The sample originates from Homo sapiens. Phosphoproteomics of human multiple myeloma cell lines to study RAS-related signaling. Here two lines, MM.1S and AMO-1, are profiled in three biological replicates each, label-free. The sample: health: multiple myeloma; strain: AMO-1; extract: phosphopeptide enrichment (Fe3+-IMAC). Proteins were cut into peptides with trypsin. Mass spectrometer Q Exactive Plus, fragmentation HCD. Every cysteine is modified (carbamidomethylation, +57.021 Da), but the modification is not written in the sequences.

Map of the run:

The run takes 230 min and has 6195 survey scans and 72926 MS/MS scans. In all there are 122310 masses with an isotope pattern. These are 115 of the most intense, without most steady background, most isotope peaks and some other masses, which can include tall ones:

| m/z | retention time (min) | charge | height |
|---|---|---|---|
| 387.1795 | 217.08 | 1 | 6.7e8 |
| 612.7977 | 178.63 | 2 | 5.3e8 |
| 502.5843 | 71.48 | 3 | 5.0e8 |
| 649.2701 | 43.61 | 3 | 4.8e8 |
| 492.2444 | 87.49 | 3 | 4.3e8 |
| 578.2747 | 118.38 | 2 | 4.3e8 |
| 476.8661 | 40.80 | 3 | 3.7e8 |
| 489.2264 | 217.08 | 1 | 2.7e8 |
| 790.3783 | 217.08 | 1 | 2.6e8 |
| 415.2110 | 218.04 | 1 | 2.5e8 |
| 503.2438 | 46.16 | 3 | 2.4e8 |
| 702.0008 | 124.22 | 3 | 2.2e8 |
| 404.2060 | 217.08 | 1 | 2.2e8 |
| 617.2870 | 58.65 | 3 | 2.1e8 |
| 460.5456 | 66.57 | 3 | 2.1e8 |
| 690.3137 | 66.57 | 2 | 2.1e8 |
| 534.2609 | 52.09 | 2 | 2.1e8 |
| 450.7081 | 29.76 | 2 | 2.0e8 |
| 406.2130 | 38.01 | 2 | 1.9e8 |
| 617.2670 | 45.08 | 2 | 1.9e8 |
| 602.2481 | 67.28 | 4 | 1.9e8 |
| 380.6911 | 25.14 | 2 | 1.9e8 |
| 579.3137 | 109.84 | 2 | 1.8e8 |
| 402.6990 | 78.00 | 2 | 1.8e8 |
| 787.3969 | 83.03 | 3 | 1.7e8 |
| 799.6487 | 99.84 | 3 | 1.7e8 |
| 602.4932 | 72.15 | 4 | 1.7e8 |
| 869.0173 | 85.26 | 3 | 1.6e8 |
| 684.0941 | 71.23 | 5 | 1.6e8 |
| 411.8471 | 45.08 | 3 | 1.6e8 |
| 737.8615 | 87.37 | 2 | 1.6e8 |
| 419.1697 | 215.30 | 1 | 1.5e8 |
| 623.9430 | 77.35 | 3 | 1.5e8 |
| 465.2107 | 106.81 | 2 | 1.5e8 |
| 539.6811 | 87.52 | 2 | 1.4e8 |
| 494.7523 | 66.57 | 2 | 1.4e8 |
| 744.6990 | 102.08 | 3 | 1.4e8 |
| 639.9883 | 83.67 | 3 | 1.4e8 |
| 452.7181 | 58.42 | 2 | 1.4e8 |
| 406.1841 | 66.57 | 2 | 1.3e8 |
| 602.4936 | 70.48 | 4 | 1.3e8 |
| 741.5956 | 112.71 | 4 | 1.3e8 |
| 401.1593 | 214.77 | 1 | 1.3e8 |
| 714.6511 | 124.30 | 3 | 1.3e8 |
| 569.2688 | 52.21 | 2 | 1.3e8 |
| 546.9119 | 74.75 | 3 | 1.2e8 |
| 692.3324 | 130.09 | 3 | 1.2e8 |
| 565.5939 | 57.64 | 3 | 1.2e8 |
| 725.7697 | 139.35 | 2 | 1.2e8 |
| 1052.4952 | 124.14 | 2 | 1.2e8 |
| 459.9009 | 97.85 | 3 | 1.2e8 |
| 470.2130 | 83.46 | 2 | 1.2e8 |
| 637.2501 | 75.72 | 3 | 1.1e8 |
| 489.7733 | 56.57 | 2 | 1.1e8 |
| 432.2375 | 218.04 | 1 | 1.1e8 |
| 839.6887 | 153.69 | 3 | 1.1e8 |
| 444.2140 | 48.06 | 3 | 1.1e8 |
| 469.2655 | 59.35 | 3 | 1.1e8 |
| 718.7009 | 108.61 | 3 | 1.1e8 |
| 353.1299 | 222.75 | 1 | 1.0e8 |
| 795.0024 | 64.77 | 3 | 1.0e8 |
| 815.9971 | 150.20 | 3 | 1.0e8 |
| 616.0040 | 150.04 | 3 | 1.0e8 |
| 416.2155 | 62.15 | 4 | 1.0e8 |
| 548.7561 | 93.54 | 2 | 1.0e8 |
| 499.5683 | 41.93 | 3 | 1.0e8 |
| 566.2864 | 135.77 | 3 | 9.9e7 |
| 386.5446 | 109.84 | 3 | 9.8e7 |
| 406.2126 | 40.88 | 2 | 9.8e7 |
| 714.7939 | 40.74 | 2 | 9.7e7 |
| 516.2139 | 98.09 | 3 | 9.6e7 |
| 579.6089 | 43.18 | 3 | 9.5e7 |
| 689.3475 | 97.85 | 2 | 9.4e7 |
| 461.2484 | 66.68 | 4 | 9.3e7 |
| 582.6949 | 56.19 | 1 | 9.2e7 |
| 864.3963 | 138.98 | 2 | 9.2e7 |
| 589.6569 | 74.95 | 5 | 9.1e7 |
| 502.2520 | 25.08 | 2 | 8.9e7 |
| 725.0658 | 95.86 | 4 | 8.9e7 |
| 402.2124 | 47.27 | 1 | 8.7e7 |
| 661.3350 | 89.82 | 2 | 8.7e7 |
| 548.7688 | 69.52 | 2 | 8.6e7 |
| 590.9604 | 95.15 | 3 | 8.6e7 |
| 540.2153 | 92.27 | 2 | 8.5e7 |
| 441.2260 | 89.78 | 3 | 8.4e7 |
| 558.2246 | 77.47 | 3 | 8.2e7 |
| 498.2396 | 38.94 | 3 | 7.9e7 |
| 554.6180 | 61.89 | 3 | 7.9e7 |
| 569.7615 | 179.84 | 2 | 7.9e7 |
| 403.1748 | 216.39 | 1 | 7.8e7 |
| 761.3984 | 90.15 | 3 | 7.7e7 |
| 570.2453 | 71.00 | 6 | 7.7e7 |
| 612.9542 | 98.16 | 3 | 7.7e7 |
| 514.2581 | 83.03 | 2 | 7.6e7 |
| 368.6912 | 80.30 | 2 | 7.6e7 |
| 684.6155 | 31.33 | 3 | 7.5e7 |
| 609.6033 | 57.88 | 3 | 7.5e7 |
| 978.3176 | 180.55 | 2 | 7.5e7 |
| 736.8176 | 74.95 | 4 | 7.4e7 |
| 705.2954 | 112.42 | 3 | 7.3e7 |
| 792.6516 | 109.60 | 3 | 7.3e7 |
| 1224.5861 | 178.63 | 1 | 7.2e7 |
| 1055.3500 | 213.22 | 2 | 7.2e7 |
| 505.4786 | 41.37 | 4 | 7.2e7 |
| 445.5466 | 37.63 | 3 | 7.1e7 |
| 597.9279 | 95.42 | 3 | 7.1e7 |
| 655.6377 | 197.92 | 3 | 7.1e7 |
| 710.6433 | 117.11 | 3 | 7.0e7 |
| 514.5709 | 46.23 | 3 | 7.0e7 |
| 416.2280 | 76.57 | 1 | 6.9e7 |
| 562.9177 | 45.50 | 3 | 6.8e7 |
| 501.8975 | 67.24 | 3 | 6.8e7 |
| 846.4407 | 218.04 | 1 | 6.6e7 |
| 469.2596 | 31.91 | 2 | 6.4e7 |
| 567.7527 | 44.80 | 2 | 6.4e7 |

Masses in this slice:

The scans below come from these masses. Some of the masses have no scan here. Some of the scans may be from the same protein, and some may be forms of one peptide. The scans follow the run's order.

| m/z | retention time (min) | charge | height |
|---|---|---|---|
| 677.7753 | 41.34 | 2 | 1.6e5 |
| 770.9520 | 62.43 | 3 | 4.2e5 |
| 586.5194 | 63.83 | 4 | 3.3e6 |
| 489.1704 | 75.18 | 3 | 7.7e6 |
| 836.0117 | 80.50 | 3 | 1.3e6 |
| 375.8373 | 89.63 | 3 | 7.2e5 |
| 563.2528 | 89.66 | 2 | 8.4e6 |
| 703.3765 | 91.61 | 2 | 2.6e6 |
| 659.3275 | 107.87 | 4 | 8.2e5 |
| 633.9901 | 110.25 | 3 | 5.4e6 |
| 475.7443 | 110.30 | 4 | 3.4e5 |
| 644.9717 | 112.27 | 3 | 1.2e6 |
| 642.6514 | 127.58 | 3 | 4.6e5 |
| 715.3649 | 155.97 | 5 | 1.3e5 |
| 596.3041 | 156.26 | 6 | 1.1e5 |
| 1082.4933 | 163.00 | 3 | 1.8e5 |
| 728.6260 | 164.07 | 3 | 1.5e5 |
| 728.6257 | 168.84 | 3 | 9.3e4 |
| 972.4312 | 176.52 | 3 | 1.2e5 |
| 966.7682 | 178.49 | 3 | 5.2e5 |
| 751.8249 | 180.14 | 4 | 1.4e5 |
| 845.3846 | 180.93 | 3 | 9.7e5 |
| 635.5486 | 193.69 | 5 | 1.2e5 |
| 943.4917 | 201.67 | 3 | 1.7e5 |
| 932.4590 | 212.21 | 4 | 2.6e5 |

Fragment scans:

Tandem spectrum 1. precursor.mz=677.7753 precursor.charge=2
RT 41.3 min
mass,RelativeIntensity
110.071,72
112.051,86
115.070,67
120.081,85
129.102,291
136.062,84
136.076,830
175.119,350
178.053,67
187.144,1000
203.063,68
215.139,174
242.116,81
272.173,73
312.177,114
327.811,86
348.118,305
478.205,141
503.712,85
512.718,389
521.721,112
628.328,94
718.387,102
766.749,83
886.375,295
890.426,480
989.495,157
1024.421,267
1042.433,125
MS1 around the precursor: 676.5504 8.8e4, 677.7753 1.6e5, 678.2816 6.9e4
Identified fragments:
* 175.12 = y1
* 312.18 = y2
* 886.38 = y7
* 215.14 = b2
* 478.21 = y8-98^2+
* 1042.43 = y9-98
* 521.72 = y9-98^2+
* 187.14 = a2
* 110.07 = H immonium
Ranking: {"TISS[Phospho]PTSCEHR": "moderate"}
Source protein: Sprouty-related, EVH1 domain-containing protein 2 (SPRED2, Q7Z698), if the peptide is right

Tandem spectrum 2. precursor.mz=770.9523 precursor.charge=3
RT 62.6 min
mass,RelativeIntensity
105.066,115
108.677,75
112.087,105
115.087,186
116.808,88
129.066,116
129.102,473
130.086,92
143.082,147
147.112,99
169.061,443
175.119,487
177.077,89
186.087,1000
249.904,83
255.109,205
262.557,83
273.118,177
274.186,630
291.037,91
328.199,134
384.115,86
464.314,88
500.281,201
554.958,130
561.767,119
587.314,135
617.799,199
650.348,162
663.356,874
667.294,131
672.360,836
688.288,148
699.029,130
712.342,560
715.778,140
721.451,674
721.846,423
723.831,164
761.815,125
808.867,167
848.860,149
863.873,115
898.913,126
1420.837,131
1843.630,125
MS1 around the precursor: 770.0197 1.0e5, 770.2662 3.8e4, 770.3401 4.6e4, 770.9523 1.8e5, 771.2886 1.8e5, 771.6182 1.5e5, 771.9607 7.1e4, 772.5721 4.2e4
Identified fragments: none made
Ranking: no reliable match

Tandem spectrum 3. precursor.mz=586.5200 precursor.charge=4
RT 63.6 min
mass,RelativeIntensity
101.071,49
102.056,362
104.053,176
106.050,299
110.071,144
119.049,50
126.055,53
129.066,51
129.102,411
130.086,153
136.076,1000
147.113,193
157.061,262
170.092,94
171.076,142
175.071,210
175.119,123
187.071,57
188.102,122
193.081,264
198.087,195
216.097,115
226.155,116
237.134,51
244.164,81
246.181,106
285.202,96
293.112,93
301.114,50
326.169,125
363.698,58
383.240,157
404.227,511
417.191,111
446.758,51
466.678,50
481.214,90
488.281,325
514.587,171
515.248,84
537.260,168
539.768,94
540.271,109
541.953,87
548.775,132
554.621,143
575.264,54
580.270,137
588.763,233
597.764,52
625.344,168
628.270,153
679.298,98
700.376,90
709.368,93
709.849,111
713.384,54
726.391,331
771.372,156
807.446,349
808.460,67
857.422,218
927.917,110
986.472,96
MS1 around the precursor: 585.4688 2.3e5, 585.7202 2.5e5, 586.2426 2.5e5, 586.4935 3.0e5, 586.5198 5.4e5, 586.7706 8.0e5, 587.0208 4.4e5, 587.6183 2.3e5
Identified fragments:
* 147.11 = y1
* 246.18 = y2
* 383.24 = y3
* 625.34 = y5
* 726.39 = y6
* 363.70 = y6^2+
* 857.42 = y7
* 986.47 = y8
* 575.26 = y9^2+
* 285.20 = b2
* 580.27 = b4
* 597.76 = b11^2+
* 679.30 = b12^2+
* 129.10 = y1-18
* 130.09 = y1-17
* 709.37 = y6-17
* 417.19 = b7-17^2+
* 481.21 = b8-18^2+
* 548.78 = b11-98^2+
* 588.76 = b11-18^2+
* 198.09 = int AGS-18
* 216.10 = int AGS
* 301.11 = int NGE
* 101.07 = Q immonium
* 102.06 = E immonium
* 104.05 = M immonium
* 110.07 = H immonium
* 136.08 = Y immonium
Ranking: {"RKS[Phospho]QVNGEAGSYEMTNQHVK": "low", "RKSQVNGEAGS[Phospho]YEMTNQHVK": "low"}
The site of the modification is ambiguous.
Source protein: CTD small phosphatase-like protein 2 (CTDSPL2, Q05D32)

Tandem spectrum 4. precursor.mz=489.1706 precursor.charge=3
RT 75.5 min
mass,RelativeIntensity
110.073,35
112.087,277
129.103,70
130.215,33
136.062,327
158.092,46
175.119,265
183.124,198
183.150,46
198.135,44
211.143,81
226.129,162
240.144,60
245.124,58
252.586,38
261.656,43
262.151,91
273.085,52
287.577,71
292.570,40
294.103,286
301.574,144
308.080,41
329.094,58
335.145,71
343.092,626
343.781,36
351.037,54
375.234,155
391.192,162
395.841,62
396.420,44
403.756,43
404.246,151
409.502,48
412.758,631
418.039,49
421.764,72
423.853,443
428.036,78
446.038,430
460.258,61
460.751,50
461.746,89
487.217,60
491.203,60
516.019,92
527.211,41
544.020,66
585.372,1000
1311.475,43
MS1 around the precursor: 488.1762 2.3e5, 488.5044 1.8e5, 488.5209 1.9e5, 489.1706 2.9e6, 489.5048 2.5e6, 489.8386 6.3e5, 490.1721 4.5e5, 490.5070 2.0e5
Identified fragments: none made
Ranking: not identified

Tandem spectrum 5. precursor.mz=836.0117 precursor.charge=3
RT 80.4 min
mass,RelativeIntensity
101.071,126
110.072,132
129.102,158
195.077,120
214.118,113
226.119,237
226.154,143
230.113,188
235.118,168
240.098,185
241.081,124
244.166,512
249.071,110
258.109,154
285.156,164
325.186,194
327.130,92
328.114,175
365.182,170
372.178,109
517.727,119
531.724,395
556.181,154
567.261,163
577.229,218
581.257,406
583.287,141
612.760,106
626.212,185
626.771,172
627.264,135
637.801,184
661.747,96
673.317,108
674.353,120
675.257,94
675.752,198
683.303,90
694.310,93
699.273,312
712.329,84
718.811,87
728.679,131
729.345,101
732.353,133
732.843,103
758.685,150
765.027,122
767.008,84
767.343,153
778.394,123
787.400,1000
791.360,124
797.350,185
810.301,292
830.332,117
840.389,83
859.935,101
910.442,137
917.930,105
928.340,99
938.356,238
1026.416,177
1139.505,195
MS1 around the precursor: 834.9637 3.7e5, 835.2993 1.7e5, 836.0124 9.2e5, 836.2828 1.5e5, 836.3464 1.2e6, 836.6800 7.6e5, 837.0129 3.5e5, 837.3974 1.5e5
Identified fragments:
* 244.17 = y2
* 699.27 = y7
* 1026.42 = y10
* 1139.51 = y11
* 732.35 = y14^2+
* 917.93 = y17^2+
* 258.11 = b2
* 129.10 = y1-18
* 226.15 = y2-18
* 729.35 = y8-98
* 810.30 = y8-17
* 365.18 = y8-98^2+
* 938.36 = y9-17
* 240.10 = b2-18
* 241.08 = b2-17
* 327.13 = b3-18
* 328.11 = b3-17
* 626.21 = b10-17^2+
* 675.26 = b11-18^2+
* 675.75 = b11-17^2+
* 791.36 = b14-98^2+
* 101.07 = a1
* 230.11 = a2
* 830.33 = prec-17^3+
* 325.19 = int PQV
* 372.18 = int PHH
* 110.07 = H immonium
Ranking: {"QESCS[Phospho]PHHPQVLAQQGSGSS[Phospho]PK": "moderate", "QESCS[Phospho]PHHPQVLAQQGS[Phospho]GSSPK": "very low", "QESCS[Phospho]PHHPQVLAQQGSGS[Phospho]SPK": "very low"}
The site of the modification is ambiguous.
Source protein: Zinc finger protein 687 (ZNF687, Q8N1G0)

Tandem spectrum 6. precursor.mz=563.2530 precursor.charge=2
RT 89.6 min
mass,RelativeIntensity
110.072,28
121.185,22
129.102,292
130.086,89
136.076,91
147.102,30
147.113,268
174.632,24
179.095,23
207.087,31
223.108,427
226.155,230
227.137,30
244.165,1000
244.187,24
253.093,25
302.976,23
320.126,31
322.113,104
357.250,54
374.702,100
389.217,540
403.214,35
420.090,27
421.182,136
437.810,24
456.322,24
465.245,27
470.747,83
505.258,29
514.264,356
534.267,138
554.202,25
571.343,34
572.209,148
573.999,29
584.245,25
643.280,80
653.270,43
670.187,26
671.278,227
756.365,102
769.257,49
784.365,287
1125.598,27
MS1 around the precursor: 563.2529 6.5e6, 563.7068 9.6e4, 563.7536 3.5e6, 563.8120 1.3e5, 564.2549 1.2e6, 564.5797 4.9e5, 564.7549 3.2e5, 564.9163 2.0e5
Identified fragments:
* 147.11 = y1
* 244.17 = y2
* 357.25 = y3
* 456.32 = y4
* 571.34 = y5
* 670.19 = b5
* 769.26 = b6
* 129.10 = y1-18
* 130.09 = y1-17
* 226.16 = y2-18
* 227.14 = y2-17
* 389.22 = y7-98^2+
* 470.75 = y8-98^2+
* 320.13 = b3-98
* 572.21 = b5-98
* 671.28 = b6-98
* 784.37 = b7-98
* 223.11 = a2
* 514.26 = prec-98^2+
* 253.09 = int HD
* 420.09 = int S[Phospho]HD
* 465.25 = int HDVL
* 110.07 = H immonium
* 136.08 = Y immonium
Ranking: {"SYS[Phospho]HDVLPK": "very high"}
Source protein: GRB2-associated-binding protein 1 (GAB1, Q13480)

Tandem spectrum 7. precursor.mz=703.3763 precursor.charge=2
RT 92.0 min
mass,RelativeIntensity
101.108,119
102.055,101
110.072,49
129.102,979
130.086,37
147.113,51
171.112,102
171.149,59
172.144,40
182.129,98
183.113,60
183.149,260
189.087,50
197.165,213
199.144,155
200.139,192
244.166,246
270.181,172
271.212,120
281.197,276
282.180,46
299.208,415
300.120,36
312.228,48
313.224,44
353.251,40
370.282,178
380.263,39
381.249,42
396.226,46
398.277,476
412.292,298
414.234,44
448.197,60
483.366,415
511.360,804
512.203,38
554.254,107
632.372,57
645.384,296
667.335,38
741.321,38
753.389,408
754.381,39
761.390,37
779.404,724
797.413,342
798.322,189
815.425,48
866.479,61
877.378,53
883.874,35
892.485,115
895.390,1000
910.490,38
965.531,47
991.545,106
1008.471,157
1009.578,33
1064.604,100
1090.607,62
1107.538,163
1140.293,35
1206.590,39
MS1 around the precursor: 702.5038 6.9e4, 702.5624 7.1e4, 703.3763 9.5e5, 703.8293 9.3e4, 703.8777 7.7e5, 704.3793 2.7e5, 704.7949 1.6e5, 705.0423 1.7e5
Identified fragments:
* 147.11 = y1
* 244.17 = y2
* 512.20 = y4
* 741.32 = y7
* 895.39 = y9
* 448.20 = y9^2+
* 1008.47 = y10
* 1107.54 = y11
* 1206.59 = y12
* 200.14 = b2
* 299.21 = b3
* 398.28 = b4
* 511.36 = b5
* 129.10 = y1-18
* 130.09 = y1-17
* 414.23 = y4-98
* 797.41 = y9-98
* 877.38 = y9-18
* 910.49 = y10-98
* 1009.58 = y11-98
* 182.13 = b2-18
* 183.11 = b2-17
* 281.20 = b3-18
* 282.18 = b3-17
* 380.26 = b4-18
* 381.25 = b4-17
* 1064.60 = b12-98
* 101.11 = a1
* 172.14 = a2
* 271.21 = a3
* 370.28 = a4
* 483.37 = a5
* 171.11 = int AV
* 171.15 = int VV-28
* 199.14 = int VV
* 270.18 = int AVV
* 312.23 = int VVL
Ranking: {"KAVVLPGGTATS[Phospho]PK": "low", "KAVVLPGGTAT[Phospho]SPK": "low", "KAVVLPGGT[Phospho]ATSPK": "very low"}
The site of the modification is ambiguous.
Source protein: Zinc finger protein 687 (ZNF687, Q8N1G0)

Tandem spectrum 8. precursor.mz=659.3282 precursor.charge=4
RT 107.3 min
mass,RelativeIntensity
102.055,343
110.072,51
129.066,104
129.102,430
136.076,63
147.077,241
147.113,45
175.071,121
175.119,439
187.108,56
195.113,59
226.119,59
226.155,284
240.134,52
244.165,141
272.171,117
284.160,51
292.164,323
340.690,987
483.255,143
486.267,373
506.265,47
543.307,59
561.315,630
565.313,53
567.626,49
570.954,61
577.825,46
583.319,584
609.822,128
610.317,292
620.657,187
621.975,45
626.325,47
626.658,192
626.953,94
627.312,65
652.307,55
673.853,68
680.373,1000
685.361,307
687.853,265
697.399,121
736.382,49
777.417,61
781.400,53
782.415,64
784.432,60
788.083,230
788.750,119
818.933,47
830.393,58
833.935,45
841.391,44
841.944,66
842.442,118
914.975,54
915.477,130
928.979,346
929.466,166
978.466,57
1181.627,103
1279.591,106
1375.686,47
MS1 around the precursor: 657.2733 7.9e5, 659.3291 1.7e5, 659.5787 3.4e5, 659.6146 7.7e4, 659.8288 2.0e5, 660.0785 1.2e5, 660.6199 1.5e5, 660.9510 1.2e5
Identified fragments:
* 175.12 = y1
* 195.11 = y3^2+
* 486.27 = y4
* 583.32 = y5
* 292.16 = y5^2+
* 680.37 = y6
* 340.69 = y6^2+
* 620.66 = y16^3+
* 685.36 = y18^3+
* 175.07 = b2
* 652.31 = b17^3+
* 565.31 = y5-18
* 1181.63 = y21-98^2+
* 483.26 = b5-98
* 784.43 = b15-98^2+
* 928.98 = b17-98^2+
* 147.08 = a2
* 226.16 = int PK
* 506.27 = int PPPVD
* 102.06 = E immonium
Ranking: {"SSPKT[Phospho]PPRRPVPVADCEPPPVDR": "high"}
Source protein: GRB2-associated-binding protein 1 (GAB1, Q13480)

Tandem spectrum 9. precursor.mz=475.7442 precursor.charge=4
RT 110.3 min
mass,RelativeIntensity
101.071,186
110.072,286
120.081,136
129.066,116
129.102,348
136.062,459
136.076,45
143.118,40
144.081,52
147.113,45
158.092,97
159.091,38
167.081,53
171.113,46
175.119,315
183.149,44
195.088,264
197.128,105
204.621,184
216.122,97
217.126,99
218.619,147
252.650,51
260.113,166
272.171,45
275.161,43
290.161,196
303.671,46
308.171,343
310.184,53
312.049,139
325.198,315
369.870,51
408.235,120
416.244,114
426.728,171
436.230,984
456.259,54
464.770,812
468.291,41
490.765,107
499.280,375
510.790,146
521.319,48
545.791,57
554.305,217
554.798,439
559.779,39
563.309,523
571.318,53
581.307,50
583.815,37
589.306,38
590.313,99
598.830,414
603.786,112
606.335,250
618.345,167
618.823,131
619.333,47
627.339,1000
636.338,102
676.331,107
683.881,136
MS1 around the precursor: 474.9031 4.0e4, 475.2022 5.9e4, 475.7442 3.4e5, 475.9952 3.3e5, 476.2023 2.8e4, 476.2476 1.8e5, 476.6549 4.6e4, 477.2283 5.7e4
Identified fragments:
* 175.12 = y1
* 416.24 = y8^2+
* 464.77 = y9^2+
* 310.18 = y9^3+
* 676.33 = y13^2+
* 195.09 = b2
* 308.17 = b3
* 436.23 = b4
* 218.62 = b4^2+
* 275.16 = b5^2+
* 606.34 = b6
* 303.67 = b6^2+
* 158.09 = y1-17
* 456.26 = y9-17^2+
* 499.28 = y10-98^2+
* 563.31 = y11-98^2+
* 603.79 = y11-17^2+
* 598.83 = y12-98^2+
* 627.34 = y13-98^2+
* 683.88 = y14-98^2+
* 290.16 = b3-18
* 589.31 = b6-17
* 408.24 = a4
* 129.07 = int GA
* 143.12 = int GL-28
* 171.11 = int GL
* 101.07 = Q immonium
* 110.07 = H immonium
Ranking: {"HGLQLGAQS[Phospho]PGRGTTLAR": "very high"}
Source protein: Zinc finger protein 687 (ZNF687, Q8N1G0)

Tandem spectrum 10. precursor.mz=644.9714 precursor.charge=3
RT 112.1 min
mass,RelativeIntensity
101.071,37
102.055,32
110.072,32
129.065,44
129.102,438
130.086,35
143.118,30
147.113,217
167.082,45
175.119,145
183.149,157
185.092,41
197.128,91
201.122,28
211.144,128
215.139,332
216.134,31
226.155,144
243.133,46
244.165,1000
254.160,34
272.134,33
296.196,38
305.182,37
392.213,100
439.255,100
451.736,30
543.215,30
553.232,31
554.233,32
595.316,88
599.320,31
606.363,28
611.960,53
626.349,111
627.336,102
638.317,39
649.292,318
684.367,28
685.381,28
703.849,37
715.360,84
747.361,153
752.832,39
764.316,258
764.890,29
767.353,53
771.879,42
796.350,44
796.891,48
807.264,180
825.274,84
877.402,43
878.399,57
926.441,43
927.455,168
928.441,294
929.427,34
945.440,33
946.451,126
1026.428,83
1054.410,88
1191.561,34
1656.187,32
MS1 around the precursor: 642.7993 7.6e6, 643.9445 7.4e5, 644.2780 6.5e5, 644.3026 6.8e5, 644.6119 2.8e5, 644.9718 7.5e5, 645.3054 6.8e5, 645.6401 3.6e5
Identified fragments:
* 147.11 = y1
* 305.18 = y3
* 392.21 = y4
* 638.32 = y6
* 767.35 = y7
* 752.83 = y14^2+
* 796.35 = y15^2+
* 243.13 = b2
* 129.10 = y1-18
* 130.09 = y1-17
* 201.12 = y2-17
* 877.40 = y8-18
* 878.40 = y8-17
* 1191.56 = y12-98
* 703.85 = y14-98^2+
* 747.36 = y15-98^2+
* 796.89 = y16-98^2+
* 626.35 = b6-18
* 627.34 = b6-17
* 102.06 = a1
* 215.14 = a2
* 101.07 = Q immonium
Ranking: {"ELVSSKVS[Phospho]GAQEM[Oxidation]VSSAK": "low", "ELVSS[Phospho]KVSGAQEM[Oxidation]VSSAK": "low"}
The site of the modification is ambiguous.
Source protein: Perilipin-3 (PLIN3, O60664)

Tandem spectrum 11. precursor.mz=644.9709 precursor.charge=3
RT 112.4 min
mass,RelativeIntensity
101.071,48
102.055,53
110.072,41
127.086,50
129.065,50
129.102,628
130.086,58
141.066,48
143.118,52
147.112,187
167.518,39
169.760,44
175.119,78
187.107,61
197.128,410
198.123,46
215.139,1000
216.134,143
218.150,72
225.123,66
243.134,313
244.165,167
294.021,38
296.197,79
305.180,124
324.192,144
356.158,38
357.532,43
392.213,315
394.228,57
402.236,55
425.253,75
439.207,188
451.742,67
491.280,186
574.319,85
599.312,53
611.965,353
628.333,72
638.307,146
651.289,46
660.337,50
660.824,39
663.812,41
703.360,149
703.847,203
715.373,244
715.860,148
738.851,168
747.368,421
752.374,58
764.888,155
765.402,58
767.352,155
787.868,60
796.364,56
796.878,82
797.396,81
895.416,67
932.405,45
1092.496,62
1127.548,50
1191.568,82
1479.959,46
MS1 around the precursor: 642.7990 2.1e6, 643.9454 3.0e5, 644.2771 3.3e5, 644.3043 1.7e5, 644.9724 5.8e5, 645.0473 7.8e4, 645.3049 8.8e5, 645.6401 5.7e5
Identified fragments:
* 147.11 = y1
* 218.15 = y2
* 305.18 = y3
* 392.21 = y4
* 491.28 = y5
* 638.31 = y6
* 767.35 = y7
* 895.42 = y8
* 796.36 = y15^2+
* 243.13 = b2
* 129.10 = y1-18
* 130.09 = y1-17
* 574.32 = y6-64
* 703.36 = y7-64
* 439.21 = y8-18^2+
* 1092.50 = y11-98
* 1191.57 = y12-98
* 660.34 = y13-98^2+
* 703.85 = y14-98^2+
* 747.37 = y15-98^2+
* 225.12 = b2-18
* 324.19 = b3-18
* 599.31 = b12-98^2+
* 102.06 = a1
* 215.14 = a2
* 129.07 = int GA
* 187.11 = int VS
* 198.12 = int SK-18
* 216.13 = int SK
* 402.24 = int VSSK
* 101.07 = Q immonium
Ranking: {"ELVSSKVS[Phospho]GAQEM[Oxidation]VSSAK": "high"}
Source protein: Perilipin-3 (PLIN3, O60664)

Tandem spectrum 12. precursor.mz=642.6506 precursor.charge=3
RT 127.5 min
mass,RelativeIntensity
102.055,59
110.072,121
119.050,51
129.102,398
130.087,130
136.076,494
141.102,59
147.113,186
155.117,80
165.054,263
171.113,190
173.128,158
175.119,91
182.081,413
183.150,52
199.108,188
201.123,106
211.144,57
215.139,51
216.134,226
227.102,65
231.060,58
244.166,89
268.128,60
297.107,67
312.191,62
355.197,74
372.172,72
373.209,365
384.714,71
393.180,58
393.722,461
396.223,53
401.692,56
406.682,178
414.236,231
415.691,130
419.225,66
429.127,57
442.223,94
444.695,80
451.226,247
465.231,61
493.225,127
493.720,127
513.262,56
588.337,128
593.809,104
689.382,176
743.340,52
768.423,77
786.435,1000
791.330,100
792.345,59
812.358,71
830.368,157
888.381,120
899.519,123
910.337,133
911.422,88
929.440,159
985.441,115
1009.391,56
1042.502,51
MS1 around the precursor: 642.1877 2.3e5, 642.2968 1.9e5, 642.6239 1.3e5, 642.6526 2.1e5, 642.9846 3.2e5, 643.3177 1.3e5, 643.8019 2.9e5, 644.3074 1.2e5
Identified fragments:
* 147.11 = y1
* 373.21 = y3
* 588.34 = y5
* 689.38 = y6
* 786.44 = y7
* 393.72 = y7^2+
* 899.52 = y8
* 199.11 = b2
* 312.19 = b3
* 129.10 = y1-18
* 130.09 = y1-17
* 355.20 = y3-18
* 768.42 = y7-18
* 384.71 = y7-18^2+
* 743.34 = b7-98
* 830.37 = b8-98
* 910.34 = b8-18
* 929.44 = b9-98
* 171.11 = a2
* 173.13 = int LS-28
* 183.15 = int PL-28
* 201.12 = int LS
* 211.14 = int PL
* 216.13 = int SK
* 227.10 = int PE
* 414.24 = int PTSK
* 102.06 = E immonium
Ranking: {"TPLSQS[Phospho]M[Oxidation]SVLPTSKPEK": "low", "TPLS[Phospho]QSM[Oxidation]SVLPTSKPEK": "very low", "TPLSQSM[Oxidation]S[Phospho]VLPTSKPEK": "very low"}
The site of the modification is ambiguous.
Source protein: Rab11 family-interacting protein 1 (RAB11FIP1, Q6WKZ4)

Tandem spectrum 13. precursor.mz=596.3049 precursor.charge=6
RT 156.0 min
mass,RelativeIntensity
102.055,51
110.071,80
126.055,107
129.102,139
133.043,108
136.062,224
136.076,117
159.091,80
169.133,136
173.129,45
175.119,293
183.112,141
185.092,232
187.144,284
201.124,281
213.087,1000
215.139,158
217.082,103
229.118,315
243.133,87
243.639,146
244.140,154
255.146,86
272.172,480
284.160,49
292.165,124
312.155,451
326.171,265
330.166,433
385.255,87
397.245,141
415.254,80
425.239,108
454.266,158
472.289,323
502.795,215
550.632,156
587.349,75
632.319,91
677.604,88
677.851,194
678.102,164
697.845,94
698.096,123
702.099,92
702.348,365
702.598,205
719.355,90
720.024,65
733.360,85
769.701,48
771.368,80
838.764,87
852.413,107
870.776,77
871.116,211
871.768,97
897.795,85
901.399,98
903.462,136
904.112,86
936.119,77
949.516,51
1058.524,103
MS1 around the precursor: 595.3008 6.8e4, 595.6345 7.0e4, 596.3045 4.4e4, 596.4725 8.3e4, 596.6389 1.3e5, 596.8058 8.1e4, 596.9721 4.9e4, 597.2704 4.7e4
Identified fragments:
* 175.12 = y1
* 272.17 = y2
* 385.26 = y3
* 472.29 = y4
* 632.32 = y5
* 733.36 = y6
* 1058.52 = y9
* 901.40 = y15^2+
* 229.12 = b2
* 330.17 = b3
* 255.15 = y2-17
* 852.41 = y15-98^2+
* 312.16 = b3-18
* 425.24 = b4-18
* 201.12 = a2
* 292.17 = int PPP
* 326.17 = int IPD
* 102.06 = E immonium
* 110.07 = H immonium
* 133.04 = C(cam) immonium
Ranking: {"LDTIPDIPPPRPPKPHPAHDRS[Phospho]PVETCSIPR": "high"}
Source protein: GRB2-associated-binding protein 1 (GAB1, Q13480)

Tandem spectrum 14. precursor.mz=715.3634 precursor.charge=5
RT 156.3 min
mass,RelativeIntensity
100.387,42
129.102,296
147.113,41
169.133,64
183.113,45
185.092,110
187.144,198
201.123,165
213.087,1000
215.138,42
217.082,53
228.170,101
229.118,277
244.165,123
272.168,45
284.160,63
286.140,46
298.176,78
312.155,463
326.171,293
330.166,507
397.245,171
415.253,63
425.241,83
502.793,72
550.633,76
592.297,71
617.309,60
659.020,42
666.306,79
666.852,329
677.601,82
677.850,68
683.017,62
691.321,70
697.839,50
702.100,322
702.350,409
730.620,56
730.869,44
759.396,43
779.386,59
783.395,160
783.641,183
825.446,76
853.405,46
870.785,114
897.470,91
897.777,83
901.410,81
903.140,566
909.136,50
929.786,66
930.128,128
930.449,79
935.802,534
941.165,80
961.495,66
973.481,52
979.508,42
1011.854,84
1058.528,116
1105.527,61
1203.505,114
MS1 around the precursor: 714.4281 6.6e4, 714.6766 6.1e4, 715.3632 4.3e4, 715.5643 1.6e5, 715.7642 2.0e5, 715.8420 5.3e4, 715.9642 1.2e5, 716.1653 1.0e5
Same neutral mass as scan 13, at another charge and at about the same time. The peaks in common include scan 13's b2, b3, y2, y9 and y15^2+.
Identified fragments:
* 272.17 = y2
* 961.50 = y8
* 1058.53 = y9
* 691.32 = y11^2+
* 901.41 = y15^2+
* 935.80 = y24^3+
* 973.48 = y25^3+
* 1011.85 = y26^3+
* 229.12 = b2
* 330.17 = b3
* 312.16 = b3-18
* 425.24 = b4-18
* 201.12 = a2
* 298.18 = int SIP
* 326.17 = int IPD
Ranking: {"LDTIPDIPPPRPPKPHPAHDRS[Phospho]PVETCSIPR": "high"}
Source protein: GRB2-associated-binding protein 1 (GAB1, Q13480)

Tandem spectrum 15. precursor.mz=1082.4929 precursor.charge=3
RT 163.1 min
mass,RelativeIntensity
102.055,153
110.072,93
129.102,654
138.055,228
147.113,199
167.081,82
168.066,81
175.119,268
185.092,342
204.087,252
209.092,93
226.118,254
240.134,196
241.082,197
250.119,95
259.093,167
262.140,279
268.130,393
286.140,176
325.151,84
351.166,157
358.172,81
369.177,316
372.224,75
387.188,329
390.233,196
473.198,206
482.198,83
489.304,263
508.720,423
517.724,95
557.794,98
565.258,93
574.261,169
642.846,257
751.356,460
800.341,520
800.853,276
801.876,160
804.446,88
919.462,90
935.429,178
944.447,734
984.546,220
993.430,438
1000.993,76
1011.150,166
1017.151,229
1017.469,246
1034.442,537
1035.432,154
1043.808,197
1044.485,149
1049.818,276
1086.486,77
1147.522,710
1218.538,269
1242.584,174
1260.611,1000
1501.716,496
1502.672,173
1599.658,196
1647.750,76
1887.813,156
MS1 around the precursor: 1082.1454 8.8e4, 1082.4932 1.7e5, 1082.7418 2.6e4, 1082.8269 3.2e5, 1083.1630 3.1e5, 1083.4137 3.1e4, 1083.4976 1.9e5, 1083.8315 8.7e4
Identified fragments:
* 147.11 = y1
* 262.14 = y2
* 390.23 = y3
* 489.30 = y4
* 804.45 = y7
* 919.46 = y8
* 1599.66 = y14
* 800.34 = y14^2+
* 993.43 = y18^2+
* 358.17 = b3
* 482.20 = b10^2+
* 1034.44 = b11
* 517.72 = b11^2+
* 1147.52 = b12
* 574.26 = b12^2+
* 1260.61 = b13
* 129.10 = y1-18
* 372.22 = y3-18
* 1017.47 = y9-17
* 1218.54 = y11-98
* 1501.72 = y14-98
* 751.36 = y14-98^2+
* 801.88 = y15-98^2+
* 944.45 = y18-98^2+
* 1000.99 = y19-98^2+
* 226.12 = b2-17
* 473.20 = b10-18^2+
* 508.72 = b11-18^2+
* 565.26 = b12-18^2+
* 1242.58 = b13-18
* 1049.82 = prec-98^3+
* 167.08 = int PS-18
* 185.09 = int PS
* 268.13 = int PST-18
* 286.14 = int PST
* 387.19 = int PSTT
* 102.06 = E immonium
Ranking: {"NKDSGSDTASAIIPSTTPSVDS[Phospho]DDESVVKDK": "moderate", "NKDSGSDTASAIIPSTTPS[Phospho]VDSDDESVVKDK": "very low"}
The site of the modification is ambiguous.
Source protein: Rab11 family-interacting protein 1 (RAB11FIP1, Q6WKZ4)

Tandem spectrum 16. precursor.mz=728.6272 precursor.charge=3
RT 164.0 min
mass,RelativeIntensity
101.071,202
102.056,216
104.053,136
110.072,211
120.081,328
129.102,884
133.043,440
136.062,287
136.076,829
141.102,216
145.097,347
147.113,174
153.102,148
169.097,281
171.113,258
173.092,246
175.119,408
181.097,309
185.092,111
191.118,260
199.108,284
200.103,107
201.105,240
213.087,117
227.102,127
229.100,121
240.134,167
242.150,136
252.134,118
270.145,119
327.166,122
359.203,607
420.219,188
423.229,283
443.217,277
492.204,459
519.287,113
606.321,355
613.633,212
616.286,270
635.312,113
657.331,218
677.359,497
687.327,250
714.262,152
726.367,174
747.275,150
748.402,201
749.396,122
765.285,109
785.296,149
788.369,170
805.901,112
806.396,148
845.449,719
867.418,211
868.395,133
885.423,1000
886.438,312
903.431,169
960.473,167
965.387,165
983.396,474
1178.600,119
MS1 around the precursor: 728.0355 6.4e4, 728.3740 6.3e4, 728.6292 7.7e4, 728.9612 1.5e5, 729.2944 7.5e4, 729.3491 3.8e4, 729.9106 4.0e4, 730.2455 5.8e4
Identified fragments:
* 175.12 = y1
* 359.20 = y3
* 714.26 = y6
* 785.30 = y7
* 983.40 = y9
* 492.20 = y9^2+
* 173.09 = b2
* 765.29 = b8
* 616.29 = y6-98
* 687.33 = y7-98
* 788.37 = y8-98
* 885.42 = y9-98
* 965.39 = y9-18
* 443.22 = y9-98^2+
* 747.28 = b8-18
* 145.10 = a2
* 252.13 = int PTA-18
* 270.15 = int PTA
* 327.17 = int PTAG
* 104.05 = M immonium
* 133.04 = C(cam) immonium
* 136.08 = Y immonium
Ranking: {"TASDTDSSYCIPTAGMS[Phospho]PSR": "high"}
Source protein: GRB2-associated-binding protein 1 (GAB1, Q13480)

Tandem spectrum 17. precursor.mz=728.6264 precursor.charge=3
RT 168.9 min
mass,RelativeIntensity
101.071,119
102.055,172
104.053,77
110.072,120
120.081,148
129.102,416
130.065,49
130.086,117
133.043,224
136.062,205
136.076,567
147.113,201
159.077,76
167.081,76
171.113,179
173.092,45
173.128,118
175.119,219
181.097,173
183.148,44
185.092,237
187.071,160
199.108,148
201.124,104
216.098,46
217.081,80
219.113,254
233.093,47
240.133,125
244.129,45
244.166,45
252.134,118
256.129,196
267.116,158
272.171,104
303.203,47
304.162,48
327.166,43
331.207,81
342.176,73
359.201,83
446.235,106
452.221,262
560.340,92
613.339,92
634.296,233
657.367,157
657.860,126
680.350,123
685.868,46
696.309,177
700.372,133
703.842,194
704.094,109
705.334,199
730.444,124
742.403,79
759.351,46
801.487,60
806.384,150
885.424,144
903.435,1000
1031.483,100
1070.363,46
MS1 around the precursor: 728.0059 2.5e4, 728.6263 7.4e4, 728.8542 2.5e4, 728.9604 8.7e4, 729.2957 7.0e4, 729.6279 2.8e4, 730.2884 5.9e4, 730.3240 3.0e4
Identified fragments:
* 175.12 = y1
* 359.20 = y3
* 446.24 = y4
* 634.30 = y6
* 705.33 = y7
* 806.38 = y8
* 903.44 = y9
* 452.22 = y9^2+
* 173.09 = b2
* 342.18 = y3-17
* 885.42 = y9-18
* 1070.36 = b10-98
* 327.17 = int PTAG
* 104.05 = M immonium
* 133.04 = C(cam) immonium
* 136.08 = Y immonium
Ranking: {"TASDTDSS[Phospho]YCIPTAGMSPSR": "very low", "TASDTDS[Phospho]SYCIPTAGMSPSR": "very low", "TAS[Phospho]DTDSSYCIPTAGMSPSR": "very low", "TASDT[Phospho]DSSYCIPTAGMSPSR": "very low"}
The site of the modification is ambiguous.
Source protein: GRB2-associated-binding protein 1 (GAB1, Q13480), if the peptide is right

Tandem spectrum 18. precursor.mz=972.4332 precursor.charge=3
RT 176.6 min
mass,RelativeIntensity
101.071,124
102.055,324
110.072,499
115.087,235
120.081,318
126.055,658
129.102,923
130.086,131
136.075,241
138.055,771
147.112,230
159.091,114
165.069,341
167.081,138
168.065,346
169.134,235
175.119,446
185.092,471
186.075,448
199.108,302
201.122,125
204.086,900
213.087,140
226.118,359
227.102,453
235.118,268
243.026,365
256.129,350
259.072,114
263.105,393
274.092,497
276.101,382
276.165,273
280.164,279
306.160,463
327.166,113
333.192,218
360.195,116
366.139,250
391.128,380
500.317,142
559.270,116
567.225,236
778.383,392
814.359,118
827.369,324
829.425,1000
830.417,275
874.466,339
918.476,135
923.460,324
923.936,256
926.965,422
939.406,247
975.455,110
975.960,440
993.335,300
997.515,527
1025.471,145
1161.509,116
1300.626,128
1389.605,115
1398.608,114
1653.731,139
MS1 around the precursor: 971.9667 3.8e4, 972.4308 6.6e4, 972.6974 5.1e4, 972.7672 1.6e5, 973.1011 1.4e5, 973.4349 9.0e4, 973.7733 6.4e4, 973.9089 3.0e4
Identified fragments:
* 147.11 = y1
* 333.19 = y2
* 829.43 = y8
* 997.52 = y10
* 1398.61 = y13
* 1653.73 = y16
* 827.37 = y16^2+
* 975.96 = y19^2+
* 276.10 = b2
* 391.13 = b3
* 129.10 = y1-18
* 130.09 = y1-17
* 1300.63 = y13-98
* 778.38 = y16-98^2+
* 926.97 = y19-98^2+
* 259.07 = b2-17
* 256.13 = int PGT
* 101.07 = Q immonium
* 102.06 = E immonium
* 110.07 = H immonium
* 120.08 = F immonium
* 159.09 = W immonium
Ranking: {"M[Oxidation]QN[Deamidated]GFGSPEPSLPGTPHS[Phospho]PAPPSGGTWK": "high"}
Source protein: Zinc finger protein 687 (ZNF687, Q8N1G0)

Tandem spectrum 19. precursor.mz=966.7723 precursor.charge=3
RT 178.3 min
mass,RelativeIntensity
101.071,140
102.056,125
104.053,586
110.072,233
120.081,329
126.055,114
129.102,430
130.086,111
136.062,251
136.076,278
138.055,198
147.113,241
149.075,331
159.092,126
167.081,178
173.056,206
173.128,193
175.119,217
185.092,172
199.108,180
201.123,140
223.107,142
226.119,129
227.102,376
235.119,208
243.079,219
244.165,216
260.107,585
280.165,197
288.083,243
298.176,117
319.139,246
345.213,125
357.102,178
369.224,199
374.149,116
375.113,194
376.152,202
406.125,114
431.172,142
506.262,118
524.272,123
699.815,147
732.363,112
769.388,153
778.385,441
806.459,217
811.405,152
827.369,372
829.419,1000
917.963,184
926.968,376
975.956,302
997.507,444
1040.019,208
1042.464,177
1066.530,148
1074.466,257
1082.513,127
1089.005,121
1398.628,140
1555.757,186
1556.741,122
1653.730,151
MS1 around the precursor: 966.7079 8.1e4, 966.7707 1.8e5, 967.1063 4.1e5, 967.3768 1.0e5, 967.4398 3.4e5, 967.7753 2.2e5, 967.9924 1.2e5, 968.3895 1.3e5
Against scan 18, the neutral mass is about 16.98 Da lighter. The peaks in common include scan 18's y1, y8, y10, y13, y16, y16^2+ and y19^2+. Moved by the same mass: scan 18's b3 to 374.15.
Identified fragments:
* 147.11 = y1
* 732.36 = y7
* 829.42 = y8
* 997.51 = y10
* 1398.63 = y13
* 699.82 = y13^2+
* 1653.73 = y16
* 827.37 = y16^2+
* 975.96 = y19^2+
* 1089.01 = y21^2+
* 260.11 = b2
* 374.15 = b3
* 431.17 = b4
* 129.10 = y1-18
* 130.09 = y1-17
* 811.41 = y8-18
* 1066.53 = y11-98
* 1555.76 = y16-98
* 778.39 = y16-98^2+
* 926.97 = y19-98^2+
* 1040.02 = y21-98^2+
* 243.08 = b2-17
* 167.08 = int SP-18
* 173.13 = int SL-28
* 185.09 = int SP
* 199.11 = int TP
* 201.12 = int SL
* 227.10 = int PE
* 235.12 = int PH
* 280.17 = int PSL-18
* 298.18 = int PSL
* 319.14 = int NGF
* 524.27 = int PEPSL
* 101.07 = Q immonium
* 102.06 = E immonium
* 104.05 = M immonium
* 110.07 = H immonium
* 120.08 = F immonium
* 159.09 = W immonium
Ranking: {"MQNGFGSPEPSLPGTPHS[Phospho]PAPPSGGTWK": "high"}
Source protein: Zinc finger protein 687 (ZNF687, Q8N1G0)

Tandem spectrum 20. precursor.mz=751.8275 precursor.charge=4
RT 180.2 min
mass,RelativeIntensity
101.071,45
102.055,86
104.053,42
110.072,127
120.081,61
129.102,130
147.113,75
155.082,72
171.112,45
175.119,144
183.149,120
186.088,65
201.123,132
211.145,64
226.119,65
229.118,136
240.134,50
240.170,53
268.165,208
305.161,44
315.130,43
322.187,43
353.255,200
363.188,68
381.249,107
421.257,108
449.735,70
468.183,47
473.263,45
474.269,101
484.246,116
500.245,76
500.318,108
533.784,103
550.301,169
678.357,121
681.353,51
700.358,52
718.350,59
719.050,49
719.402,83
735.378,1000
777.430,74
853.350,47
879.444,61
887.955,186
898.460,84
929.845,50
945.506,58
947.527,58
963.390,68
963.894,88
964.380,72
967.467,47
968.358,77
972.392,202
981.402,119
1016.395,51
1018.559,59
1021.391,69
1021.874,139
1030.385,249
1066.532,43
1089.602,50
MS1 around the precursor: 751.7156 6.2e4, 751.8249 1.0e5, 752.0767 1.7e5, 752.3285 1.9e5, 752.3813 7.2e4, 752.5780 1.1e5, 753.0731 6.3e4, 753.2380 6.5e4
Identified fragments:
* 175.12 = y1
* 322.19 = y2
* 421.26 = y3
* 550.30 = y4
* 678.36 = y5
* 735.38 = y6
* 945.51 = y8
* 473.26 = y8^2+
* 229.12 = b2
* 853.35 = b7
* 929.85 = b15^2+
* 1030.39 = b17^2+
* 305.16 = y2-17
* 718.35 = y6-17
* 981.40 = b17-98^2+
* 1021.39 = b17-18^2+
* 1021.87 = b17-17^2+
* 201.12 = a2
* 171.11 = int LG
* 183.15 = int PL-28
* 186.09 = int GQ
* 211.15 = int PL
* 268.17 = int PLG
* 315.13 = int GQE
* 468.18 = int HESN
* 101.07 = Q immonium
* 102.06 = E immonium
* 110.07 = H immonium
* 120.08 = F immonium
Ranking: {"VEEDHGWDQESS[Phospho]LHESNPLGQEVFR": "low", "VEEDHGWDQES[Phospho]SLHESNPLGQEVFR": "very low", "VEEDHGWDQESSLHES[Phospho]NPLGQEVFR": "very low"}
The site of the modification is ambiguous.
Source protein: Zinc finger protein with KRAB and SCAN domains 8 (ZKSCAN8, Q15776)

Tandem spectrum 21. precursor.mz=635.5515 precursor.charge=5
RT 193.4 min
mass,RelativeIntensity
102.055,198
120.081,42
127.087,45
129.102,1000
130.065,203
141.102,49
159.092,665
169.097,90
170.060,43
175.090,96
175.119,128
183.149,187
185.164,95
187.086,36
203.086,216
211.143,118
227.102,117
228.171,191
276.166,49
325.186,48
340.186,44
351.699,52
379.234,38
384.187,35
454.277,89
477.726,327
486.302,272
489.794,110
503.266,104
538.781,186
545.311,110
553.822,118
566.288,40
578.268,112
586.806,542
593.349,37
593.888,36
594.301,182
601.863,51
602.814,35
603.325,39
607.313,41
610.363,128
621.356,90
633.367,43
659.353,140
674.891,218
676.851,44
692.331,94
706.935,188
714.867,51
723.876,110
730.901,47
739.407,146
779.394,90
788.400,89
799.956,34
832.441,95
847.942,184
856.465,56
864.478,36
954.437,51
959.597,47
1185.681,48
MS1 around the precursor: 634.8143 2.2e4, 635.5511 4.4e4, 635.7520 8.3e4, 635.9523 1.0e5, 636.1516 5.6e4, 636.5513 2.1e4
Identified fragments:
* 175.12 = y1
* 276.17 = y2
* 486.30 = y4
* 503.27 = y8^2+
* 538.78 = y9^2+
* 602.81 = y10^2+
* 659.35 = y11^2+
* 723.88 = y12^2+
* 788.40 = y13^2+
* 228.17 = b2
* 593.89 = b11^2+
* 706.94 = b13^2+
* 799.96 = b14^2+
* 864.48 = b15^2+
* 454.28 = y8-98^2+
* 489.79 = y9-98^2+
* 553.82 = y10-98^2+
* 594.30 = y10-17^2+
* 610.36 = y11-98^2+
* 674.89 = y12-98^2+
* 714.87 = y12-18^2+
* 739.41 = y13-98^2+
* 779.39 = y13-18^2+
* 832.44 = y14-98^2+
* 211.14 = b2-17
* 379.23 = b4-17
* 959.60 = b9-17
* 141.10 = int PA-28
* 169.10 = int PA
* 227.10 = int PE
* 340.19 = int PLE
* 621.36 = int PAPLEI
* 102.06 = E immonium
* 159.09 = W immonium
Ranking: {"VKPAPLEIKPLPEWEELQAPVRS[Phospho]PITR": "high"}
Source protein: GRB2-associated-binding protein 1 (GAB1, Q13480)

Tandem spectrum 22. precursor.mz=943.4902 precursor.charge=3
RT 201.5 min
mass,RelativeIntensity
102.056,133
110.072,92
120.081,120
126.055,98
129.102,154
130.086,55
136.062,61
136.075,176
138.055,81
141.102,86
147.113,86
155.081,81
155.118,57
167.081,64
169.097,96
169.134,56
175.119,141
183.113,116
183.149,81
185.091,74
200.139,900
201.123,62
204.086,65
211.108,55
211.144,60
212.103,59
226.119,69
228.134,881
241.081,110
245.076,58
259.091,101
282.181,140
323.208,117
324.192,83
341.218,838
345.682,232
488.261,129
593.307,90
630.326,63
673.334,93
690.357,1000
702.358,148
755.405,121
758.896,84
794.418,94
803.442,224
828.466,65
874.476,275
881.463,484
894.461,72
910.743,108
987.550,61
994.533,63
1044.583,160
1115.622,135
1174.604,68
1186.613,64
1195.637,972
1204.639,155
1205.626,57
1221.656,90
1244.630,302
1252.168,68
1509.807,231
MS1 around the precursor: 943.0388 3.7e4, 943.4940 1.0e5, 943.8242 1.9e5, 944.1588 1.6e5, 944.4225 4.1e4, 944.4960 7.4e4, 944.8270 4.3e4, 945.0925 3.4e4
Identified fragments:
* 175.12 = y1
* 593.31 = y5
* 690.36 = y6
* 345.68 = y6^2+
* 803.44 = y7
* 874.48 = y8
* 1044.58 = y10
* 1115.62 = y11
* 1509.81 = y15
* 755.41 = y15^2+
* 1244.63 = y23^2+
* 228.13 = b2
* 341.22 = b3
* 828.47 = b7
* 673.33 = y6-17
* 1195.64 = y23-98^2+
* 1252.17 = y24-98^2+
* 211.11 = b2-17
* 323.21 = b3-18
* 324.19 = b3-17
* 200.14 = a2
* 141.10 = int PA-28
* 169.10 = int PA
* 183.15 = int LP-28
* 211.14 = int LP
* 212.10 = int PN
* 282.18 = int LPA
* 488.26 = int PAYR
* 102.06 = E immonium
* 136.08 = Y immonium
Ranking: {"NLLPAYRPNLS[Phospho]PPAEAGLALPPTGYR": "high"}
Source protein: Zinc finger protein 687 (ZNF687, Q8N1G0)

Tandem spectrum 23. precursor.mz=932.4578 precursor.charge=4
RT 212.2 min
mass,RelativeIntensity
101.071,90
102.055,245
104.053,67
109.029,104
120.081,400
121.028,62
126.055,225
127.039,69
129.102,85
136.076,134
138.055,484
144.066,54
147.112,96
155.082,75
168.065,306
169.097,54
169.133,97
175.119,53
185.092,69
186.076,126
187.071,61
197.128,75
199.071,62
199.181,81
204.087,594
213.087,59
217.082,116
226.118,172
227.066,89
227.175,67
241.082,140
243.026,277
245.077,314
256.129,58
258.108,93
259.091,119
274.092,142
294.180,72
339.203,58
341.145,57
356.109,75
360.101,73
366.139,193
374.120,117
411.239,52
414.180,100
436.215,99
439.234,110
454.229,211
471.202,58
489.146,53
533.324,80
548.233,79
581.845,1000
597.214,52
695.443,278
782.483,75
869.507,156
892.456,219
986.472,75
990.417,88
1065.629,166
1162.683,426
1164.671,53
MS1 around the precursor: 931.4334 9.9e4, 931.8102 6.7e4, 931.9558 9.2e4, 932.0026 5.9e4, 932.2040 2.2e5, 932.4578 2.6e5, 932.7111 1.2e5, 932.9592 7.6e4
Identified fragments:
* 147.11 = y1
* 695.44 = y7
* 782.48 = y8
* 869.51 = y9
* 1065.63 = y11
* 533.32 = y11^2+
* 1162.68 = y12
* 581.85 = y12^2+
* 187.07 = b2
* 258.11 = b3
* 129.10 = y1-18
* 454.23 = b5-98
* 892.46 = b9-98
* 102.06 = a1
* 294.18 = int PPV
* 339.20 = int PLGA
* 366.14 = int ALT[Phospho]
* 414.18 = int PGMQ
* 439.23 = int PPPF
* 548.23 = int PSSFE
* 101.07 = Q immonium
* 104.05 = M immonium
* 120.08 = F immonium
Ranking: {"EGALT[Phospho]PPPFPSSFELAQENGPGMQPPVSSPPLGALK with an M+2 precursor": "moderate", "EGALT[Phospho]PPPFPSSFELAQEN[Deamidated]GPGMQPPVSSPPLGALK with an M+1 precursor": "very low", "EGALTPPPFPSS[Phospho]FELAQENGPGMQPPVSSPPLGALK with an M+2 precursor": "very low"}
Source protein: Zinc finger protein 687 (ZNF687, Q8N1G0)

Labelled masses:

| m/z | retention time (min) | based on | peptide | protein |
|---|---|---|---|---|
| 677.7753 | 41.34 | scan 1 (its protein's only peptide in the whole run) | TISS[Phospho]PTSCEHR (uncertain) | SPRED2, if the peptide is right (rests on one peptide) |
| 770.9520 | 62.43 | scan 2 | unknown | - |
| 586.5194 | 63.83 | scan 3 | RKS[Phospho]QVNGEAGSYEMTNQHVK (site uncertain) | CTDSPL2 |
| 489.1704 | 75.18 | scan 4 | unknown | - |
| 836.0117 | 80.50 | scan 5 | QESCS[Phospho]PHHPQVLAQQGSGSS[Phospho]PK (site uncertain) | ZNF687 |
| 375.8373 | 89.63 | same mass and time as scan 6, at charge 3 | SYS[Phospho]HDVLPK | GAB1 |
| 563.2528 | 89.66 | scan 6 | SYS[Phospho]HDVLPK | GAB1 |
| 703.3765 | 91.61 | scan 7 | KAVVLPGGTATS[Phospho]PK (site uncertain) | ZNF687 |
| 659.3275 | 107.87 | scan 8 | SSPKT[Phospho]PPRRPVPVADCEPPPVDR | GAB1 |
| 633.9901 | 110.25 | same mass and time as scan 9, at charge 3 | HGLQLGAQS[Phospho]PGRGTTLAR | ZNF687 |
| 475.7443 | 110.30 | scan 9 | HGLQLGAQS[Phospho]PGRGTTLAR | ZNF687 |
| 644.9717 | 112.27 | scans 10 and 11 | ELVSSKVS[Phospho]GAQEM[Oxidation]VSSAK | PLIN3 |
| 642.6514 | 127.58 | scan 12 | TPLSQS[Phospho]M[Oxidation]SVLPTSKPEK (site uncertain) | RAB11FIP1 |
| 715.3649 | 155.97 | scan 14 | LDTIPDIPPPRPPKPHPAHDRS[Phospho]PVETCSIPR | GAB1 |
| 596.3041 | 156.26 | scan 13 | LDTIPDIPPPRPPKPHPAHDRS[Phospho]PVETCSIPR | GAB1 |
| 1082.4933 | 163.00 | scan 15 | NKDSGSDTASAIIPSTTPSVDS[Phospho]DDESVVKDK (site uncertain) | RAB11FIP1 |
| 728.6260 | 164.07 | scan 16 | TASDTDSSYCIPTAGMS[Phospho]PSR | GAB1 |
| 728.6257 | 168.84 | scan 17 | TASDTDSS[Phospho]YCIPTAGMSPSR (only a guess) | GAB1, if the peptide is right |
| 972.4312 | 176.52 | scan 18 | M[Oxidation]QN[Deamidated]GFGSPEPSLPGTPHS[Phospho]PAPPSGGTWK | ZNF687 |
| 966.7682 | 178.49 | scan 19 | MQNGFGSPEPSLPGTPHS[Phospho]PAPPSGGTWK | ZNF687 |
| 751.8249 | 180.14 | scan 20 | VEEDHGWDQESS[Phospho]LHESNPLGQEVFR (site uncertain) | ZKSCAN8 |
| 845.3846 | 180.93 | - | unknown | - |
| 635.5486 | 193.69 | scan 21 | VKPAPLEIKPLPEWEELQAPVRS[Phospho]PITR | GAB1 |
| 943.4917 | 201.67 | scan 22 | NLLPAYRPNLS[Phospho]PPAEAGLALPPTGYR | ZNF687 |
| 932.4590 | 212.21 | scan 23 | EGALT[Phospho]PPPFPSSFELAQENGPGMQPPVSSPPLGALK with an M+2 precursor (modification uncertain) | ZNF687 |

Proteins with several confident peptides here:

- Scans 5, 7, 9, 18, 19, 22 and 23: 6 peptides of Zinc finger protein 687 (ZNF687, Q8N1G0). These scans cover residues 123-150, 187-244, 422-435, 509-534 and 1049-1066 of its 1237 residues.
- Scans 6, 8, 13, 14, 16 and 21: 5 peptides of GRB2-associated-binding protein 1 (GAB1, Q13480). These scans cover residues 264-272, 334-384, 499-521 and 529-555 of its 694 residues. Scan 17 may belong here too.
- Scans 12 and 15: 2 peptides of Rab11 family-interacting protein 1 (RAB11FIP1, Q6WKZ4). These scans cover residues 181-211 and 229-245 of its 1283 residues.